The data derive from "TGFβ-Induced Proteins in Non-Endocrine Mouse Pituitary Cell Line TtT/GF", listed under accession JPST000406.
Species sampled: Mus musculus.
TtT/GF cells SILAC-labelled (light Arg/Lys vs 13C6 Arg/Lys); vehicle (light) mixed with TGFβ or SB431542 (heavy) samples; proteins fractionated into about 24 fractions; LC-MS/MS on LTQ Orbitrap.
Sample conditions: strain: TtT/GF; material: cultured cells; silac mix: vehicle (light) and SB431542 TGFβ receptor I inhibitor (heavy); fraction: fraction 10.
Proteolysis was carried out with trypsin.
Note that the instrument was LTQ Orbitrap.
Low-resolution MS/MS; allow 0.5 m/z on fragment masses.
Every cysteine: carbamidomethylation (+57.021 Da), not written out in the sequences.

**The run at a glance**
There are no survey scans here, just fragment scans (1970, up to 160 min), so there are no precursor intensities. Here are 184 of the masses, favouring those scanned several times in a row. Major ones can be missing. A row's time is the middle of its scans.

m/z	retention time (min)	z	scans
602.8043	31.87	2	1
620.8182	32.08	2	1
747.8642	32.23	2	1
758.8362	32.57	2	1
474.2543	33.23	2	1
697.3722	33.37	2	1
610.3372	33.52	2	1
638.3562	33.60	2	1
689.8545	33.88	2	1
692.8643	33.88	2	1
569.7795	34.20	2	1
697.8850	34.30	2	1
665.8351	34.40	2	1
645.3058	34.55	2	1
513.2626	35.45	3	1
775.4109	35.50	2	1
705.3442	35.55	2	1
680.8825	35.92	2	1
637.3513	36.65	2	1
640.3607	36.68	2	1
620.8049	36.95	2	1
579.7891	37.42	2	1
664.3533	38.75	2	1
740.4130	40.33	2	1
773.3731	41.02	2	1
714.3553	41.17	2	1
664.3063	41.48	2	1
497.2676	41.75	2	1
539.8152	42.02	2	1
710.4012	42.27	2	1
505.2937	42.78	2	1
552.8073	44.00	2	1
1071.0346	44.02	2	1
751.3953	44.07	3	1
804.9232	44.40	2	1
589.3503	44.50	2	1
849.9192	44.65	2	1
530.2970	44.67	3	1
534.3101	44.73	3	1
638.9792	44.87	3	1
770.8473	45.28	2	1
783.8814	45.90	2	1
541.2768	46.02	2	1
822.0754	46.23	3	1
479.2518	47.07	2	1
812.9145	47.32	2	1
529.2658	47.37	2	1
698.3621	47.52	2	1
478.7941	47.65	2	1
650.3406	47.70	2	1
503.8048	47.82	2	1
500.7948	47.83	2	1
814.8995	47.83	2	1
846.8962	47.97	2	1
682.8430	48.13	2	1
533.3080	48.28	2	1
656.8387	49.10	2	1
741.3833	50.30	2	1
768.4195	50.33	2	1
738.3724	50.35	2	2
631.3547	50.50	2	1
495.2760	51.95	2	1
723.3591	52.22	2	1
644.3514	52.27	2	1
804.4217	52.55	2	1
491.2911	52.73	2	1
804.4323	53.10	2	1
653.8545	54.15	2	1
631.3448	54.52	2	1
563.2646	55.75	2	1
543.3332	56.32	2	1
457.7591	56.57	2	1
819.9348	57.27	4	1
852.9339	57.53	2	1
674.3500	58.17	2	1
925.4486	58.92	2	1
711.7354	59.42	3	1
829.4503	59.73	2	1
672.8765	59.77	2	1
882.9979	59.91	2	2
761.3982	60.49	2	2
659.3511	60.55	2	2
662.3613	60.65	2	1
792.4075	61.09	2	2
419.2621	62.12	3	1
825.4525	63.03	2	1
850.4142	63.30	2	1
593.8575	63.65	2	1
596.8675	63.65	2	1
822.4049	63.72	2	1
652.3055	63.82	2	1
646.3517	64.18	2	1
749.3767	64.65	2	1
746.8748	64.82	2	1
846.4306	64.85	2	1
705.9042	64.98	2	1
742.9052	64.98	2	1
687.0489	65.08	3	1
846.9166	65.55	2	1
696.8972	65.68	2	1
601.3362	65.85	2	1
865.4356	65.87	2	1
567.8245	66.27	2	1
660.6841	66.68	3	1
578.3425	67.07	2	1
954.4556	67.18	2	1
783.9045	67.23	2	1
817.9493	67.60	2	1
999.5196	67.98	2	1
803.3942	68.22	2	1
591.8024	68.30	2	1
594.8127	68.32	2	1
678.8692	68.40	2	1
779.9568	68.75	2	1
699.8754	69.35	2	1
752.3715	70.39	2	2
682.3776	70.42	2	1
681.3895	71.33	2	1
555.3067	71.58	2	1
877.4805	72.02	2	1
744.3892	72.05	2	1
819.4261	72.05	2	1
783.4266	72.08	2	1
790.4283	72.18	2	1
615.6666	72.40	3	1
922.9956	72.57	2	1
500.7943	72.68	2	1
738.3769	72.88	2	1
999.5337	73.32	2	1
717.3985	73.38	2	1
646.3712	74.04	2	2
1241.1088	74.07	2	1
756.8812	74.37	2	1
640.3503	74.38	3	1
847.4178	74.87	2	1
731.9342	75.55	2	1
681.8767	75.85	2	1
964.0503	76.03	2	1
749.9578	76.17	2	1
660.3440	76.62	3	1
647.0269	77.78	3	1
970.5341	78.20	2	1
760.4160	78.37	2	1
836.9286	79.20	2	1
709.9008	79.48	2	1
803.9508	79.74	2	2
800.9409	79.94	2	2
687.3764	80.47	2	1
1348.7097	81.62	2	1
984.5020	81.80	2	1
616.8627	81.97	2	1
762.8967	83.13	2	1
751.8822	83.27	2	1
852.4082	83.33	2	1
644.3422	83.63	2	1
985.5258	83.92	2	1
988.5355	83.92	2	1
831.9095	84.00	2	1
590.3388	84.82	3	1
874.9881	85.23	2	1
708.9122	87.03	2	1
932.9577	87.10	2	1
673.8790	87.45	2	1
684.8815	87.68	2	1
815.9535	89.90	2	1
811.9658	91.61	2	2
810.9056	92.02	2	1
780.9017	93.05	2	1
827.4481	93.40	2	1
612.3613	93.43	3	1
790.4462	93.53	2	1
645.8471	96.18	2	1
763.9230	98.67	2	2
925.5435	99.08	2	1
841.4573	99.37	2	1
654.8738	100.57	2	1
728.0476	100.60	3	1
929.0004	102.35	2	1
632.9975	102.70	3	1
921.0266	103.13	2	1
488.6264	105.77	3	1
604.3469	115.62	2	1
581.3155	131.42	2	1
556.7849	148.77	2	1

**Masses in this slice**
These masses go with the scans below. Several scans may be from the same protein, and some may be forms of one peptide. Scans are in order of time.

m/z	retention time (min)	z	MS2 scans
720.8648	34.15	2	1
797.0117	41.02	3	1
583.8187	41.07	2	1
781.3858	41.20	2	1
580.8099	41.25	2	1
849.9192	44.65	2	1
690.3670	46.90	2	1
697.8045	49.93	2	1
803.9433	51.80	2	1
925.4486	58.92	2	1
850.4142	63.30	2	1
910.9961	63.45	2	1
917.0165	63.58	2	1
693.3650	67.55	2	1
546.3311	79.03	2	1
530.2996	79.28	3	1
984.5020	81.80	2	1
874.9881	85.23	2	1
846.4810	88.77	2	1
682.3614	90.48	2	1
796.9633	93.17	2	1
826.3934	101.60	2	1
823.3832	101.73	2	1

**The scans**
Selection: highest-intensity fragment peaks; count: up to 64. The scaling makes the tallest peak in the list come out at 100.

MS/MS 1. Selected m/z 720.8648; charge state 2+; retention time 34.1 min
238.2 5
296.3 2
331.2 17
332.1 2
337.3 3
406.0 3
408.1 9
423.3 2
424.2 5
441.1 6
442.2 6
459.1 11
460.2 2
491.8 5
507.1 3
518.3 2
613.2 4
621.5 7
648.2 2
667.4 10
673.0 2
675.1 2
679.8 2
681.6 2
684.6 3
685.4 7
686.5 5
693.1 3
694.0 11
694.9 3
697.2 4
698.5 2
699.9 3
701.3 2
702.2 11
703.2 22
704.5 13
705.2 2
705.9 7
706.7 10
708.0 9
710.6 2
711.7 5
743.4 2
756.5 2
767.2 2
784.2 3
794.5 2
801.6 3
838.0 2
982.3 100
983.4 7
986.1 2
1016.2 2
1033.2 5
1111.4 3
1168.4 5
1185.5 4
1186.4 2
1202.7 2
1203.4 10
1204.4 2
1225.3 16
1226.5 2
Annotated peaks: 337.3 is y3 | 408.1 is y4 | 441.1 is b5-H2O | 442.2 is b5-NH3 | 459.1 is b5 | 460.2 is b5 M+1 | 491.8 is y9++ | 507.1 is y5 | 613.2 is y12++ | 711.7 is precursor-H2O++ | 767.2 is y7-NH3 | 784.2 is y7 | 982.3 is y9 | 983.4 is y9 M+1 | 1033.2 is b10 | 1111.4 is y10 | 1168.4 is y11 | 1185.5 is b12-H2O | 1203.4 is b12 | 1204.4 is b12 M+1 | 1225.3 is y12 | 1226.5 is y12 M+1
Call: SQGGEPTYNVAVGR[+6.0201]
How sure: confident
Source protein: Profilin-2 (Pfn2, Q9JJV2)

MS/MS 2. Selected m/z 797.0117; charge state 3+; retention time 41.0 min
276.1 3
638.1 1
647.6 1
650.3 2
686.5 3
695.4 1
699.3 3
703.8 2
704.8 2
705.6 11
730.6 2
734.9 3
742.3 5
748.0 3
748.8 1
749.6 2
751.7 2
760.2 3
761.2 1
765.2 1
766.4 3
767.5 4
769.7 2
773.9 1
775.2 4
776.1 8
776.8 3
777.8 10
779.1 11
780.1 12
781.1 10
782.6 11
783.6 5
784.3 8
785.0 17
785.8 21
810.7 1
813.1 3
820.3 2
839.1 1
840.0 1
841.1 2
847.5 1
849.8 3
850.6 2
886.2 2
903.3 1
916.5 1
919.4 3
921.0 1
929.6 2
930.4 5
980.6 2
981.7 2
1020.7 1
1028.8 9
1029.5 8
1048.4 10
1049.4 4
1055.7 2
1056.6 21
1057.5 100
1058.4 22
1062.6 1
Annotated peaks: 276.1 is b2 | 650.3 is y5 | 686.5 is y17+++ | 705.6 is y18+++ | 734.9 is y12++ | 785.8 is y13++ | 849.8 is y14++ | 919.4 is y8 | 1028.8 is y17++ | 1048.4 is y18-H2O++ | 1057.5 is y18++
Call: FQGPTCETCQTCLGVCAEHK[+6.0201]
How sure: confident
Source protein: Integrin beta-1 (Itgb1, P09055)

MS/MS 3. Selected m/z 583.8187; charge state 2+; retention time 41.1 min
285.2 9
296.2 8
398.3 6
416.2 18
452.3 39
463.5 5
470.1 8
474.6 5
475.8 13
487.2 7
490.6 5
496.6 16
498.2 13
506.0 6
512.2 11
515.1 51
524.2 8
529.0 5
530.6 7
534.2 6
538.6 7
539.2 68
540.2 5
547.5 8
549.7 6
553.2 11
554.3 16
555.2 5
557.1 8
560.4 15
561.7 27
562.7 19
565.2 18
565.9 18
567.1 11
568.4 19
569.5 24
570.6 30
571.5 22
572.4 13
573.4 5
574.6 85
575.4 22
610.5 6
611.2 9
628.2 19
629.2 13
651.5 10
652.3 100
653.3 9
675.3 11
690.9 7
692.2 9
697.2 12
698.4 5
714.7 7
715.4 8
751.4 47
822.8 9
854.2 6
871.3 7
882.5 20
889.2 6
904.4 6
Annotated peaks: 285.2 is b3 | 296.2 is y2 | 398.3 is b4-H2O | 416.2 is b4 | 452.3 is y4 | 487.2 is a5 | 498.2 is b5-NH3 | 515.1 is b5 | 534.2 is y10++ | 539.2 is y5 | 540.2 is y5 M+1 | 574.6 is precursor-H2O++ | 611.2 is b6-NH3 | 628.2 is b6 | 652.3 is y6 | 653.3 is y6 M+1 | 715.4 is b7 | 751.4 is y7 | 871.3 is b9 | 882.5 is y8
Call: VGQMVISGVDR[+6.0201]
How sure: confident
Source protein: Perilipin-3 (Plin3, Q9DBG5)

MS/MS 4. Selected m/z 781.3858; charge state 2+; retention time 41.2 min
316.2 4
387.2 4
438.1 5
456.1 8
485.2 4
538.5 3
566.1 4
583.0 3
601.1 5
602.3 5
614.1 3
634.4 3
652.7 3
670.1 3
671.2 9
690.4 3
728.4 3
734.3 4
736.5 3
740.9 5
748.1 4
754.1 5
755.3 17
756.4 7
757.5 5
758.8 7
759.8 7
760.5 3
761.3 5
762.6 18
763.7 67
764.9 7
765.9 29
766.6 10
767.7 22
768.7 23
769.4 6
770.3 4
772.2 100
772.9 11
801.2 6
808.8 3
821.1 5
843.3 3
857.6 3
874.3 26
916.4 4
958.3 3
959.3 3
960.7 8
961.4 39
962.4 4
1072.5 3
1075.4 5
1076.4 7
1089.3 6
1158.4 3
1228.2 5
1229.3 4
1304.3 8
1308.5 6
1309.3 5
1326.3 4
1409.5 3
Annotated peaks: 387.2 is y3 | 456.1 is b4-NH3 | 583.0 is b5-H2O | 601.1 is b5 | 614.1 is y5 | 652.7 is y11++ | 670.1 is b6-H2O | 671.2 is b6-NH3 | 772.2 is precursor-H2O++ | 874.3 is y7 | 961.4 is y8 | 962.4 is y8 M+1 | 1089.3 is y9 | 1158.4 is b10-NH3 | 1304.3 is y11 | 1409.5 is b12
Call: QENTQSPYNLAYK[+6.0201]
How sure: confident
Source protein: Renin receptor (Atp6ap2, Q9CYN9)

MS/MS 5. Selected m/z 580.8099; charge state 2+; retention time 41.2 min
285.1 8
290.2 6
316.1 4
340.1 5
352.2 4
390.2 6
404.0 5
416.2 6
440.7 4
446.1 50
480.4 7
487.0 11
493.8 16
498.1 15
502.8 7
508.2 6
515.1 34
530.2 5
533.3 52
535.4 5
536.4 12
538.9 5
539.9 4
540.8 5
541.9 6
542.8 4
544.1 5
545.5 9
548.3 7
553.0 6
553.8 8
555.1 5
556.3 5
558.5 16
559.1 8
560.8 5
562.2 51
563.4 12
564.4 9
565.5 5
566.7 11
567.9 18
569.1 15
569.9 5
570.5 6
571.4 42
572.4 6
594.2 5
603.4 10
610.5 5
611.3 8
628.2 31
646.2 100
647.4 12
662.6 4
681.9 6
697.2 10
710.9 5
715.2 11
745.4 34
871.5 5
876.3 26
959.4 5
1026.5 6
Compared with scan 3, the neutral mass is about 6.02 Da lighter. The peaks in common include scan 3's b3, b4, b5, b6, b7 and b9. Moved by the same mass: that scan's y4 to 446.1, y5 to 533.3, y6 to 646.2, y7 to 745.4, y8 to 876.3.
Annotated peaks: 285.1 is b3 | 416.2 is b4 | 446.1 is y4 | 493.8 is y9-H2O++ | 498.1 is b5-NH3 | 515.1 is b5 | 533.3 is y5 | 571.4 is precursor-H2O++ | 611.3 is b6-NH3 | 628.2 is b6 | 646.2 is y6 | 647.4 is y6 M+1 | 697.2 is b7-H2O | 715.2 is b7 | 745.4 is y7 | 871.5 is b9 | 876.3 is y8
Call: VGQMVISGVDR
How sure: confident
Source protein: Perilipin-3 (Plin3, Q9DBG5)

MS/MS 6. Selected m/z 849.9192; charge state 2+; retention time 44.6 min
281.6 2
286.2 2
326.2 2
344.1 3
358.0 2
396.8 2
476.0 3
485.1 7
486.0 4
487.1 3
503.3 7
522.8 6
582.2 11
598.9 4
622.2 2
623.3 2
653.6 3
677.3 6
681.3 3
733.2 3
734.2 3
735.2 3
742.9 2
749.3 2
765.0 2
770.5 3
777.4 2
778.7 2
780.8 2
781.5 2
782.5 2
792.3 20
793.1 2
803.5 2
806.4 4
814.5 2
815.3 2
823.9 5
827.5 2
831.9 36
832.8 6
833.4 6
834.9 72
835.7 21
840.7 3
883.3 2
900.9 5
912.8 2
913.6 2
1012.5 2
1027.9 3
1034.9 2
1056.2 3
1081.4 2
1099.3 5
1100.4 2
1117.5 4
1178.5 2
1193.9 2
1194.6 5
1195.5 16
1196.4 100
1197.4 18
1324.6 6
Annotated peaks: 485.1 is b5-H2O | 503.3 is b5 | 582.2 is y5 or b6-H2O | 598.9 is y11++ | 681.3 is y6 | 1012.5 is y9 | 1081.4 is y10-H2O | 1117.5 is b11 | 1178.5 is y11-H2O | 1196.4 is y11 | 1197.4 is y11 M+1 | 1324.6 is y12
Call: MTAAQPSETTVGNMVR[+6.0201]
How sure: confident
Source protein: Translation initiation factor eIF2B subunit beta (Eif2b2, Q99LD9)

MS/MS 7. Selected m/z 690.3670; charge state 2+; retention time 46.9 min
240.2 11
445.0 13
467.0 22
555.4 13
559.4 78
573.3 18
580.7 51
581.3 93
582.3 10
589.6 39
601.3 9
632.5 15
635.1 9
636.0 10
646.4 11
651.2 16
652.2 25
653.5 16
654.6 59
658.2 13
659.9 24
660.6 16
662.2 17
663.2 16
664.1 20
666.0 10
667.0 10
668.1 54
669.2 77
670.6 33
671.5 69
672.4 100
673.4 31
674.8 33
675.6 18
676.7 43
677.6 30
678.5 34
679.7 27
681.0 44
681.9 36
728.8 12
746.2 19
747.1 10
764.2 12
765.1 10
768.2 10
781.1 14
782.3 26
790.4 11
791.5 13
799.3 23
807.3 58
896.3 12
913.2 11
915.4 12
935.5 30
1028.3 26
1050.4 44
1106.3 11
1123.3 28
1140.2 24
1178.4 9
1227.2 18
Annotated peaks: 240.2 is y2 | 445.0 is b4 | 467.0 is y4 | 573.3 is b5 | 581.3 is y5 | 582.3 is y5 M+1 | 589.6 is y10++ | 681.0 is precursor-H2O++ | 782.3 is b7-NH3 | 790.4 is y7-NH3 | 799.3 is b7 | 807.3 is y7 | 896.3 is b8-NH3 | 913.2 is b8 | 935.5 is y8 | 1050.4 is y9 | 1178.4 is y10
Call: SNQDQILNNLSK[+6.0201]
How sure: confident
Source protein: Procollagen C-endopeptidase enhancer 1 (Pcolce, Q61398)

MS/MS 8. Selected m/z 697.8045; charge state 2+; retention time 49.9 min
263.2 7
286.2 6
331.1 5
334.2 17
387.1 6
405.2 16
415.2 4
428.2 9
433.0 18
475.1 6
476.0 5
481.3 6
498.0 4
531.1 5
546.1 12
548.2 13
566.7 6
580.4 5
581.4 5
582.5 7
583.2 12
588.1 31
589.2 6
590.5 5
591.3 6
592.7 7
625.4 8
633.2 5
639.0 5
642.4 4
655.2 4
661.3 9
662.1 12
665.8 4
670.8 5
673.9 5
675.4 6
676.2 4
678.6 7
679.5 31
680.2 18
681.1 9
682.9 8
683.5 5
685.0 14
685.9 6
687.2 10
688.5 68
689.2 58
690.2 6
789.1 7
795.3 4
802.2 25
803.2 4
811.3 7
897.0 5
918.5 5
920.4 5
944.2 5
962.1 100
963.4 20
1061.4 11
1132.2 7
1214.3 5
Annotated peaks: 334.2 is b3 | 405.2 is a4 | 415.2 is b4-H2O | 428.2 is y3 | 433.0 is b4 | 531.1 is y8++ | 566.7 is y9++ | 588.1 is y4 | 589.2 is y4 M+1 | 688.5 is precursor-H2O++ | 689.2 is y5 | 690.2 is y5 M+1 | 789.1 is b7-H2O | 802.2 is y6 | 803.2 is y6 M+1 | 944.2 is y7-H2O | 962.1 is y7 | 1061.4 is y8 | 1132.2 is y9 | 1214.3 is b10
Call: FDAVCLTCCSR[+6.0201]
How sure: confident
Source protein: SUMO-activating enzyme subunit 1 (Sae1, Q9R1T2)

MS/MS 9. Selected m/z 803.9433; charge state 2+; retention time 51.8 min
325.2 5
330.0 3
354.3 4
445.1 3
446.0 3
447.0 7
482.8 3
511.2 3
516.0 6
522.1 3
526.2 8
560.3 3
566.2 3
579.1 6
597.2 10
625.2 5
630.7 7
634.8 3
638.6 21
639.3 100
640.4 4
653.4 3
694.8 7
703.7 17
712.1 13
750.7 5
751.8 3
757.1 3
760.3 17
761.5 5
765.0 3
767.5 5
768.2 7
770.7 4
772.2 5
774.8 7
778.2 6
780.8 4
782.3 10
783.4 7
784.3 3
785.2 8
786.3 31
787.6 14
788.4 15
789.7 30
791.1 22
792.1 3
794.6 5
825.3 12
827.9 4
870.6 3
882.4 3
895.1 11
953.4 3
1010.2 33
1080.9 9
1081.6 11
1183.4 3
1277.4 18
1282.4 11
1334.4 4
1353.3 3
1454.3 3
Annotated peaks: 325.2 is y3 | 330.0 is b3 | 511.2 is y5 | 526.2 is b5 | 579.1 is b6-H2O | 597.2 is b6 | 625.2 is y6 | 639.3 is y13++ | 703.7 is y14++ | 712.1 is y7 | 760.3 is y15++ | 782.3 is b8 | 825.3 is y8 | 895.1 is b9 | 953.4 is y9 | 1010.2 is y10 | 1081.6 is y11 | 1183.4 is b12 | 1277.4 is y13 | 1282.4 is b13 | 1353.3 is b14
Call: SLEPVAGQLSNSVATK[+6.0201]
How sure: confident
Source protein: Enhancer of mRNA-decapping protein 4 (Edc4, Q3UJB9)

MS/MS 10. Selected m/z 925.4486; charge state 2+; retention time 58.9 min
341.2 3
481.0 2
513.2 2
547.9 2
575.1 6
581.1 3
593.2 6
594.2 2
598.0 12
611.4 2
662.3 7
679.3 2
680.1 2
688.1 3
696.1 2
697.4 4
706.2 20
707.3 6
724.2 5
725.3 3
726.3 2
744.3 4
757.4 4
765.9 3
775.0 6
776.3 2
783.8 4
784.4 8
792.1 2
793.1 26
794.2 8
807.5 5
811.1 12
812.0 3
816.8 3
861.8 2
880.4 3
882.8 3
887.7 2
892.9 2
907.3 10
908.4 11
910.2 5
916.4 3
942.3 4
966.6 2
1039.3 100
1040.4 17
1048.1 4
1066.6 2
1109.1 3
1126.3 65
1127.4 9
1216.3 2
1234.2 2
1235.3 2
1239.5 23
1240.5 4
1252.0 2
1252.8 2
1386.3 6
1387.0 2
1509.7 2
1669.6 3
Annotated peaks: 581.1 is y4-NH3 | 593.2 is b6-H2O | 594.2 is b6-H2O M+1 | 598.0 is y4 | 680.1 is y5-NH3 | 696.1 is a7 | 697.4 is y5 | 706.2 is b7-H2O | 707.3 is b7-H2O M+1 | 724.2 is b7 | 725.3 is b7 M+1 | 744.3 is y13++ | 784.4 is y6 | 793.1 is b8-H2O | 794.2 is b8-H2O M+1 | 811.1 is b8 | 812.0 is b8 M+1 | 908.4 is b9 | 916.4 is precursor-H2O++ | 942.3 is y8 | 1039.3 is y9 | 1040.4 is y9 M+1 | 1126.3 is y10 | 1127.4 is y10 M+1 | 1239.5 is y11 | 1240.5 is y11 M+1 | 1509.7 is b15 | 1669.6 is b16
Call: FASGTFLSPSASVQECR[+6.0201]
How sure: confident
Source protein: Nuclear pore complex protein Nup98-Nup96 (Nup98, Q6PFD9)

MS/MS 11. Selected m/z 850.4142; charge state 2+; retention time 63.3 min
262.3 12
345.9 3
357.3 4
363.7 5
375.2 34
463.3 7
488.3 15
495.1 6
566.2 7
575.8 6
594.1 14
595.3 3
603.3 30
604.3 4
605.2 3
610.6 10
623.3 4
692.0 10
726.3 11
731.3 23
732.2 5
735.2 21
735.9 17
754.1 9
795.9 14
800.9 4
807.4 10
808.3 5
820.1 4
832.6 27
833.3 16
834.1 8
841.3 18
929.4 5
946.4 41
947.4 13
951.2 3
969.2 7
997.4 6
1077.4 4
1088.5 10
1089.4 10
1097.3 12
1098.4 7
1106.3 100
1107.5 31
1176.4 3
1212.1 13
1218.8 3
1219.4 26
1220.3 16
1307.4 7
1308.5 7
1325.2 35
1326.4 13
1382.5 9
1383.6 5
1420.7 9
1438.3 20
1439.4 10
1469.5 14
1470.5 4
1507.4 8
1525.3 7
Annotated peaks: 488.3 is b4 | 731.3 is b6 | 732.2 is b6 M+1 | 841.3 is precursor-H2O++ | 969.2 is y8
Call: IFINNEWQNSESGR[+6.0201]
How sure: tentative
Source protein: Retinal dehydrogenase 2 (Aldh1a2, Q62148), if the peptide is right

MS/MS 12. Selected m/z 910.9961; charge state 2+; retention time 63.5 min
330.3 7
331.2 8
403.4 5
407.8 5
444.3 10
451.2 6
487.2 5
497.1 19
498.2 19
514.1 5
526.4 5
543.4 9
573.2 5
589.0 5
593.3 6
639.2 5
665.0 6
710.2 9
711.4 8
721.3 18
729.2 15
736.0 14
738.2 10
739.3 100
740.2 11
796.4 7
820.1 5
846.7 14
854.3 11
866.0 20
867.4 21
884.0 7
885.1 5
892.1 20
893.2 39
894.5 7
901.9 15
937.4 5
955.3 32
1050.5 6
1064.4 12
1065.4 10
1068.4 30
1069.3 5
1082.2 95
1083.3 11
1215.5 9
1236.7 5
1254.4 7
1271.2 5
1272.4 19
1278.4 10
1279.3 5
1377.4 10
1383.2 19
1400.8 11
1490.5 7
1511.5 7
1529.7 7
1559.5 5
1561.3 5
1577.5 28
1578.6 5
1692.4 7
Annotated peaks: 444.3 is y4 | 589.0 is b5-NH3 | 721.3 is y7-H2O | 736.0 is b6-NH3 | 739.3 is y7 | 740.2 is y7 M+1 | 846.7 is y15++ | 854.3 is y8 | 866.0 is b7 | 901.9 is precursor-H2O++ | 937.4 is y9-H2O | 955.3 is y9 | 1050.5 is y10-H2O | 1064.4 is b9-H2O | 1065.4 is b9-H2O M+1 | 1068.4 is y10 | 1069.3 is y10 M+1 | 1082.2 is b9 | 1083.3 is b9 M+1 | 1215.5 is y11 | 1254.4 is y12-H2O | 1272.4 is y12 | 1278.4 is b11 | 1279.3 is b11 M+1 | 1377.4 is b12 | 1400.8 is y13 | 1490.5 is b13 | 1511.5 is y14-H2O | 1529.7 is y14 | 1559.5 is b14-H2O | 1577.5 is b14 | 1578.6 is b14 M+1
Call: KYEQGFITDPVVLSPK
How sure: confident
Source protein: Inosine-5'-monophosphate dehydrogenase 2 (Impdh2, P24547)

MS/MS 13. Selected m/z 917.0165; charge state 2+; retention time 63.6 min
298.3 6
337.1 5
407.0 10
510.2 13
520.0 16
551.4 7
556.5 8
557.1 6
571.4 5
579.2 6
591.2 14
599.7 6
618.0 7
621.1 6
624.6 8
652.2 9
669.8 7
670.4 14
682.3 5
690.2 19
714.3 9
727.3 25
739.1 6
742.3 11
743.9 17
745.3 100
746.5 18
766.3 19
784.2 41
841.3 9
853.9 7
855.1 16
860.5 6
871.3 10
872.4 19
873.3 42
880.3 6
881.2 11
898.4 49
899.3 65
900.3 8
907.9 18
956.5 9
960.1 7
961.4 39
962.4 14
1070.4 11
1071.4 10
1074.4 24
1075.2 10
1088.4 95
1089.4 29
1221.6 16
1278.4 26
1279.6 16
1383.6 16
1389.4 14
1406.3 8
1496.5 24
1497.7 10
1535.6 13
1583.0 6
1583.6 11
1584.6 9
Annotated peaks: 337.1 is y3 | 727.3 is y7-H2O | 742.3 is b6-NH3 | 745.3 is y7 | 746.5 is y7 M+1 | 855.1 is b7-NH3 | 860.5 is y8 | 872.4 is b7 | 907.9 is precursor-H2O++ | 956.5 is b8-NH3 | 961.4 is y9 | 962.4 is y9 M+1 | 1070.4 is b9-H2O | 1074.4 is y10 | 1075.2 is y10 M+1 | 1088.4 is b9 | 1089.4 is b9 M+1 | 1221.6 is y11 | 1278.4 is y12 | 1383.6 is b12 | 1496.5 is b13 | 1535.6 is y14 | 1583.6 is b14 | 1584.6 is b14 M+1
Call: K[+6.0201]YEQGFITDPVVLSPK[+6.0201]
How sure: confident
Source protein: Inosine-5'-monophosphate dehydrogenase 2 (Impdh2, P24547)

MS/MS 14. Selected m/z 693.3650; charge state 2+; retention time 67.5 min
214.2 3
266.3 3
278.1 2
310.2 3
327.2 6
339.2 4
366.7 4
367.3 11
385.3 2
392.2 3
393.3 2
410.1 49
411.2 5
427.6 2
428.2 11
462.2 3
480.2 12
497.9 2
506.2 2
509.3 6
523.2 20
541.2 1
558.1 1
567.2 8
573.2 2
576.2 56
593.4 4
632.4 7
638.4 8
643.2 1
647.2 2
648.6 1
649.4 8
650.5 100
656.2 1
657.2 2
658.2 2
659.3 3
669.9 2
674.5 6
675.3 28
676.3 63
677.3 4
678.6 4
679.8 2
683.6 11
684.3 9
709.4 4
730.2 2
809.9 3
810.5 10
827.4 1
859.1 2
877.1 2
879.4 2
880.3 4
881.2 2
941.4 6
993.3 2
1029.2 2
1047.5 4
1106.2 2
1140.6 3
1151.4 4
Annotated peaks: 339.2 is y3 | 428.2 is b4-NH3 | 509.3 is y5 | 567.2 is y11-H2O++ | 576.2 is b5 | 638.4 is y6 | 659.3 is b6-H2O | 677.3 is b6 | 709.4 is y7 | 810.5 is y8 | 941.4 is y9 | 1047.5 is b10 | 1151.4 is y11
Call: FSPLMTAEGLGTR[+6.0201]
How sure: confident
Source protein: Pyridoxal-dependent decarboxylase domain-containing protein 1 (Pdxdc1, Q99K01)

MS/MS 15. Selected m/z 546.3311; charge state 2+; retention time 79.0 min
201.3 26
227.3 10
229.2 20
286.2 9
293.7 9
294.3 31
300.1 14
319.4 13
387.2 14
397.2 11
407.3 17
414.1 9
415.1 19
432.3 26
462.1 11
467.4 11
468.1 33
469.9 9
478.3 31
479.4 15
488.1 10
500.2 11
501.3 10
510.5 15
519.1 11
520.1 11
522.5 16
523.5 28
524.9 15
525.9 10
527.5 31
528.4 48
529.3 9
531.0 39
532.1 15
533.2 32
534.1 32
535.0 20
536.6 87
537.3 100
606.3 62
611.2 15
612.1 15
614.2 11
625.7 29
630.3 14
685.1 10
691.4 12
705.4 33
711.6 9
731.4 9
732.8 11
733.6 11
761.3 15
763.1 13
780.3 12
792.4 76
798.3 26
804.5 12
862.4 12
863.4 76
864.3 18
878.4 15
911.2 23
Annotated peaks: 229.2 is b2 | 294.3 is y2 | 300.1 is b3 | 387.2 is b4 | 407.3 is y3 | 432.3 is y8++ | 478.3 is y4 | 537.3 is precursor-H2O++ | 606.3 is y5 | 614.2 is b6 | 705.4 is y6 | 780.3 is b8-H2O | 792.4 is y7 | 798.3 is b8 | 863.4 is y8 | 864.3 is y8 M+1
Call: DLASVQALLR[+6.0201]
How sure: confident
Source protein: Spectrin alpha chain, non-erythrocytic 1 (Sptan1, P16546)

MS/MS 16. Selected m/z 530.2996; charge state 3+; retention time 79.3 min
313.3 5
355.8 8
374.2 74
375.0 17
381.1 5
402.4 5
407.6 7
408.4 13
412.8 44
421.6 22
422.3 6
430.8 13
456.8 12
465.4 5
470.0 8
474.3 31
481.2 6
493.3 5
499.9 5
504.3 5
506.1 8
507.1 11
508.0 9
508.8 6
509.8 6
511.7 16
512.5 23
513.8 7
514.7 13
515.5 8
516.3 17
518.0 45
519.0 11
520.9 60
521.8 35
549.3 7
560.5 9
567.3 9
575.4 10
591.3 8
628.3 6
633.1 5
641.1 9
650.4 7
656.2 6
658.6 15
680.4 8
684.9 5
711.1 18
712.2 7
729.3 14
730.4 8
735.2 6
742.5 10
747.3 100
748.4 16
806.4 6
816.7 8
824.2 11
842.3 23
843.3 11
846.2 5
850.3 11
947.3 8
Annotated peaks: 374.2 is y6++ | 408.4 is y3 | 412.8 is b8-H2O++ | 421.6 is b8++ or y7-H2O++ | 430.8 is y7++ | 470.0 is b4 or b9++ | 481.2 is y8++ | 560.5 is y10++ | 591.3 is b11++ | 628.3 is b6 | 641.1 is b12++ | 650.4 is y5 | 658.6 is y12++ | 729.3 is b7 | 747.3 is y6 | 748.4 is y6 M+1 | 842.3 is b8 | 843.3 is b8 M+1
Call: WSPVASTLPELVQR[+6.0201]
How sure: confident
Source protein: Dynactin subunit 2 (Dctn2, Q99KJ8)

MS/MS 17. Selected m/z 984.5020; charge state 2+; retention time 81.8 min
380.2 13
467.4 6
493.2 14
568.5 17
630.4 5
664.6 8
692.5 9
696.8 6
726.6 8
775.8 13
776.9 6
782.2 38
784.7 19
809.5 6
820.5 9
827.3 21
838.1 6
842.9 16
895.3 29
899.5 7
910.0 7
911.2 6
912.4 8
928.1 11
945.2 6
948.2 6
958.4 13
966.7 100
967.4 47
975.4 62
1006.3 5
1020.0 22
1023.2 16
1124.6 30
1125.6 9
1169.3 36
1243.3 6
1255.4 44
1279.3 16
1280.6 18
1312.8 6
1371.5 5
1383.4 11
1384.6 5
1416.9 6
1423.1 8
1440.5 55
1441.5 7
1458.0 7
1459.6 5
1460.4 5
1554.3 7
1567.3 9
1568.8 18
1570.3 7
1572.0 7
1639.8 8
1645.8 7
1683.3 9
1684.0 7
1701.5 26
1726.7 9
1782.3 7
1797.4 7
Annotated peaks: 380.2 is y3 | 493.2 is y4 | 692.5 is y11++ | 775.8 is y13-H2O++ | 782.2 is y6 | 784.7 is y13++ | 820.5 is y14++ | 827.3 is b8-NH3 | 895.3 is y7 | 928.1 is b9-NH3 | 945.2 is b9 | 975.4 is precursor-H2O++ | 1006.3 is y8-NH3 | 1023.2 is y8 | 1124.6 is y9 | 1125.6 is y9 M+1 | 1169.3 is b11-NH3 | 1255.4 is y10 | 1383.4 is y11 | 1440.5 is y12 | 1441.5 is y12 M+1 | 1568.8 is y13 | 1639.8 is y14 | 1701.5 is b15 | 1726.7 is y15
Call: QLSAQGQMTQLCELINK[+6.0201]
How sure: confident
Source protein: COP9 signalosome complex subunit 3 (Cops3, O88543)

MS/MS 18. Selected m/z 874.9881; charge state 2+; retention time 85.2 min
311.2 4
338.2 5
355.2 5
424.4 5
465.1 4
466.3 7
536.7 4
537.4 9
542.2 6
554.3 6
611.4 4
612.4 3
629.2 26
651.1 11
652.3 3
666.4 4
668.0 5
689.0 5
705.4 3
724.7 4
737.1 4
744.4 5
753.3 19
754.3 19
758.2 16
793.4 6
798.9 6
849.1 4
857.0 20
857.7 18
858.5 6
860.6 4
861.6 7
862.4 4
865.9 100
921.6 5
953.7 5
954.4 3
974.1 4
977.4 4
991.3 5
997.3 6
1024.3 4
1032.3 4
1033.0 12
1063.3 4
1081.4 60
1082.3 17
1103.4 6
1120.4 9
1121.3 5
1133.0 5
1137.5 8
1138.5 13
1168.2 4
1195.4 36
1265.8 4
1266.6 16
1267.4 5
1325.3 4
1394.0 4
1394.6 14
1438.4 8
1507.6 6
Annotated peaks: 355.2 is b3 | 465.1 is b4-H2O | 542.2 is y5 | 554.3 is b5 | 629.2 is y6 | 651.1 is b6-NH3 | 652.3 is b6-NH3 M+1 | 668.0 is b6 | 754.3 is y14++ | 758.2 is y7 | 865.9 is precursor-H2O++ | 991.3 is b9 | 1063.3 is y10-H2O | 1081.4 is y10 | 1082.3 is y10 M+1 | 1103.4 is b10-NH3 | 1120.4 is b10 | 1121.3 is b10 M+1 | 1195.4 is y11 | 1266.6 is y12 | 1394.6 is y13
Call: QLLQANPILESFGNAK[+6.0201]
How sure: confident
Source protein: Myosin-10 (Myh10, Q61879)

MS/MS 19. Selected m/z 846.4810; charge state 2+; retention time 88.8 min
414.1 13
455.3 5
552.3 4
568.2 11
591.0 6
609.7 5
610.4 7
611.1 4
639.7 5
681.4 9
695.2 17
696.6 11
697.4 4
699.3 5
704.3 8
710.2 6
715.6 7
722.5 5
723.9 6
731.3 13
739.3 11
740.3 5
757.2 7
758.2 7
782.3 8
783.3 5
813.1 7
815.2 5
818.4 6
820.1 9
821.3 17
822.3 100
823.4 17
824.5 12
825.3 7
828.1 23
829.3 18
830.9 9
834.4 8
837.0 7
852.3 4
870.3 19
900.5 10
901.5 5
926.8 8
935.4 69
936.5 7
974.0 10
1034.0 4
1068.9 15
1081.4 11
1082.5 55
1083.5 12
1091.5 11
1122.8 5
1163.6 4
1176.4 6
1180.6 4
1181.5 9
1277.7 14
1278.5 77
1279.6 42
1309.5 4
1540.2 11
Annotated peaks: 414.1 is b4 | 610.4 is b6 | 639.7 is y11++ | 739.3 is b7-H2O | 757.2 is b7 | 822.3 is y7 | 823.4 is y7 M+1 | 852.3 is b8-H2O | 870.3 is b8 | 935.4 is y8 | 936.5 is y8 M+1 | 1082.5 is y9 | 1083.5 is y9 M+1 | 1163.6 is y10-H2O | 1181.5 is y10 | 1278.5 is y11 | 1279.6 is y11 M+1 | 1309.5 is b12-H2O
Call: LGDQPVFLPTQMLVK[+6.0201]
How sure: confident
Source protein: Tyrosine-protein kinase receptor UFO (Axl, Q00993)

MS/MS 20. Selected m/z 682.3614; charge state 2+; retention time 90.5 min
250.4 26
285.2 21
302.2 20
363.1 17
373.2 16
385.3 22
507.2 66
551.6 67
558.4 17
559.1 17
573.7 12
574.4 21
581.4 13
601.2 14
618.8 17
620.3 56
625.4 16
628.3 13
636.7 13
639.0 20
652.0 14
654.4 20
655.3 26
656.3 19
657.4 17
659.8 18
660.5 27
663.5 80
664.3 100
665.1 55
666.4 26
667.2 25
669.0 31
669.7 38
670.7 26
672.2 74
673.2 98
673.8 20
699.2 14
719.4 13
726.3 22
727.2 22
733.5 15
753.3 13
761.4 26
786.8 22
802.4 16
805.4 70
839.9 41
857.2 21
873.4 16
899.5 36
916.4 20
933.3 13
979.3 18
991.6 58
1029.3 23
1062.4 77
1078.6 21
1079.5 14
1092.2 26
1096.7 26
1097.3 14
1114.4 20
Annotated peaks: 302.2 is b2 | 363.1 is y3 | 373.2 is b3 | 507.2 is y5 | 559.1 is b4 | 620.3 is y6 | 655.3 is b5-H2O | 727.2 is b6-NH3 | 805.4 is y8 | 857.2 is b7 | 991.6 is y9 | 1062.4 is y10 | 1097.3 is b10-NH3 | 1114.4 is b10
Call: WDAWNALGSLPK[+6.0201]
How sure: confident
Source protein: Enoyl-CoA delta isomerase 2 (Eci2, Q9WUR2)

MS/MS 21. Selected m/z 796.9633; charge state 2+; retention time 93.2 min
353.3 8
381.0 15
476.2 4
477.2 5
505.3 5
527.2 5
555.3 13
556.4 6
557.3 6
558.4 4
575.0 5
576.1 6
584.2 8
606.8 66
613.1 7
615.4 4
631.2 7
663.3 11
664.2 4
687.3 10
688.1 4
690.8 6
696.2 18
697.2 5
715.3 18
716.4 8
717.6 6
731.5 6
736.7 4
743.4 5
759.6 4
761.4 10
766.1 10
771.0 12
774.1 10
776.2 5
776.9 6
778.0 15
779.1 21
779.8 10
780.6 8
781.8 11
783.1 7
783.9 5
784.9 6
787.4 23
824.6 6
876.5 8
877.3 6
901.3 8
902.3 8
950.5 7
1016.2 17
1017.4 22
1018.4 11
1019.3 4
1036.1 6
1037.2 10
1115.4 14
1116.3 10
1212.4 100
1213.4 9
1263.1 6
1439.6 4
Annotated peaks: 381.0 is b4 | 606.8 is y10++ | 663.3 is y11++ | 1018.4 is y8 | 1019.3 is y8 M+1 | 1115.4 is y9 | 1116.3 is y9 M+1 | 1212.4 is y10 | 1213.4 is y10 M+1
Call: GPILPPESFVVLYR[+6.0201]
How sure: tentative
Source protein: Procollagen C-endopeptidase enhancer 1 (Pcolce, Q61398), if the peptide is right

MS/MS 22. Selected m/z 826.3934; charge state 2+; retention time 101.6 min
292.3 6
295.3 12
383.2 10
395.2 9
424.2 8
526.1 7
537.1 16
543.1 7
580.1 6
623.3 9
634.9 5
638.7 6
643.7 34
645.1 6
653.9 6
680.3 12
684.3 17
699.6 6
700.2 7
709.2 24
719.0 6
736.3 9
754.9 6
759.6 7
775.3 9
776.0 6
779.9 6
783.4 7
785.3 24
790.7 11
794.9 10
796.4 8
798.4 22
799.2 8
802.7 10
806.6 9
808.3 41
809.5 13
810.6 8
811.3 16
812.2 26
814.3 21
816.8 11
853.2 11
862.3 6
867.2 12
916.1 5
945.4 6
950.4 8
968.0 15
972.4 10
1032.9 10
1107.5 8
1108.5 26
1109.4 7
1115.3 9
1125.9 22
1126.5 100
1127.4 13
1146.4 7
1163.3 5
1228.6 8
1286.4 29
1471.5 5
Annotated peaks: 295.3 is y3 | 424.2 is y4 | 526.1 is b4 | 537.1 is y5 | 623.3 is b5 | 634.9 is y11-H2O++ | 643.7 is y11++ | 684.3 is y6 | 700.2 is y12-H2O++ | 709.2 is y12++ | 736.3 is b6 | 785.3 is y7 | 790.7 is y13++ | 867.2 is b7 | 950.4 is b8-H2O | 1108.5 is y10-H2O | 1115.3 is b9 | 1126.5 is y10 | 1127.4 is y10 M+1 | 1228.6 is b10 | 1286.4 is y11 | 1471.5 is b13
Call: AYMCPLMTFIEGGR[+6.0201]
How sure: confident
Source protein: SEC24 homolog C, COPII coat complex component (Sec24c, G3X972)

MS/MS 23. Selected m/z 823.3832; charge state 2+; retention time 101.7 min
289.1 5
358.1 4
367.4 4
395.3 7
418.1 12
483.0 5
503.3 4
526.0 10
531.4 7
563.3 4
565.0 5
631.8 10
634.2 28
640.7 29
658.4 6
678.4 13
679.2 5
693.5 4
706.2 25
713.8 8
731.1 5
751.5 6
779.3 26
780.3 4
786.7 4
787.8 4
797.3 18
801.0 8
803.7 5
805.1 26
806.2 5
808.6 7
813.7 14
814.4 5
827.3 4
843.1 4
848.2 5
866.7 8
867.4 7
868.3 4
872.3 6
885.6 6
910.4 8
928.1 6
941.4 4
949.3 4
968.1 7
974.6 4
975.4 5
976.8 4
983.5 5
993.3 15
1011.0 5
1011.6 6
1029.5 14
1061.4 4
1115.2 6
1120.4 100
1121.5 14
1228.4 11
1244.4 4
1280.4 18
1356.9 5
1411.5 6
Against scan 22, the neutral mass is about 6.02 Da lighter. Recurring here: that scan's b4, b7, b9 and b10. Moved by the same mass: that scan's y3 to 289.1, y4 to 418.1, y5 to 531.4, y6 to 678.4, y7 to 779.3.
Annotated peaks: 289.1 is y3 | 418.1 is y4 | 526.0 is b4 | 531.4 is y5 | 631.8 is y11-H2O++ | 640.7 is y11++ | 678.4 is y6 | 706.2 is y12++ | 779.3 is y7 | 780.3 is y7 M+1 | 814.4 is precursor-H2O++ | 867.4 is b7 | 868.3 is b7 M+1 | 910.4 is y8 | 1115.2 is b9 | 1120.4 is y10 | 1121.5 is y10 M+1 | 1228.4 is b10 | 1280.4 is y11 | 1411.5 is y12
Call: AYMCPLMTFIEGGR
How sure: confident
Source protein: SEC24 homolog C, COPII coat complex component (Sec24c, G3X972)

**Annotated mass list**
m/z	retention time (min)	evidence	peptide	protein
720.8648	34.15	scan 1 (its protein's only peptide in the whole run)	SQGGEPTYNVAVGR[+6.0201]	Pfn2 (rests on one peptide)
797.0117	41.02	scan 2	FQGPTCETCQTCLGVCAEHK[+6.0201]	Itgb1
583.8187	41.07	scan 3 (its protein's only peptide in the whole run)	VGQMVISGVDR[+6.0201]	Plin3 (rests on one peptide)
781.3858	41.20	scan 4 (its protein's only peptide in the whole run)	QENTQSPYNLAYK[+6.0201]	Atp6ap2 (rests on one peptide)
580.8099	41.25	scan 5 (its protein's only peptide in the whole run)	VGQMVISGVDR	Plin3 (rests on one peptide)
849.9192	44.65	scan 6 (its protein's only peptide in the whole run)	MTAAQPSETTVGNMVR[+6.0201]	Eif2b2 (rests on one peptide)
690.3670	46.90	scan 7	SNQDQILNNLSK[+6.0201]	Pcolce
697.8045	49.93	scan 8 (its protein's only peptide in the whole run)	FDAVCLTCCSR[+6.0201]	Sae1 (rests on one peptide)
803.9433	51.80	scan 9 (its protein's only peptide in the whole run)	SLEPVAGQLSNSVATK[+6.0201]	Edc4 (rests on one peptide)
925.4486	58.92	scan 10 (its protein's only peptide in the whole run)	FASGTFLSPSASVQECR[+6.0201]	Nup98 (rests on one peptide)
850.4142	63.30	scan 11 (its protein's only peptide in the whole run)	IFINNEWQNSESGR[+6.0201] (only a guess)	Aldh1a2, if the peptide is right (rests on one peptide)
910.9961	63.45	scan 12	KYEQGFITDPVVLSPK	Impdh2
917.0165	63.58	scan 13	K[+6.0201]YEQGFITDPVVLSPK[+6.0201]	Impdh2
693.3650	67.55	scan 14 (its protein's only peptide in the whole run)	FSPLMTAEGLGTR[+6.0201]	Pdxdc1 (rests on one peptide)
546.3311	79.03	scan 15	DLASVQALLR[+6.0201]	Sptan1
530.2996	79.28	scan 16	WSPVASTLPELVQR[+6.0201]	Dctn2
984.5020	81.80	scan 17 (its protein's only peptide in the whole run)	QLSAQGQMTQLCELINK[+6.0201]	Cops3 (rests on one peptide)
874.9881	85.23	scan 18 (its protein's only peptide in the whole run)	QLLQANPILESFGNAK[+6.0201]	Myh10 (rests on one peptide)
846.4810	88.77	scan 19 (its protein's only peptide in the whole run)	LGDQPVFLPTQMLVK[+6.0201]	Axl (rests on one peptide)
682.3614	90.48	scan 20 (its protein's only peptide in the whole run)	WDAWNALGSLPK[+6.0201]	Eci2 (rests on one peptide)
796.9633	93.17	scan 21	GPILPPESFVVLYR[+6.0201] (uncertain)	Pcolce, if the peptide is right
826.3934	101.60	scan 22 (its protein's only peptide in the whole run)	AYMCPLMTFIEGGR[+6.0201]	Sec24c (rests on one peptide)
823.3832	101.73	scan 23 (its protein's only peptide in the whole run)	AYMCPLMTFIEGGR	Sec24c (rests on one peptide)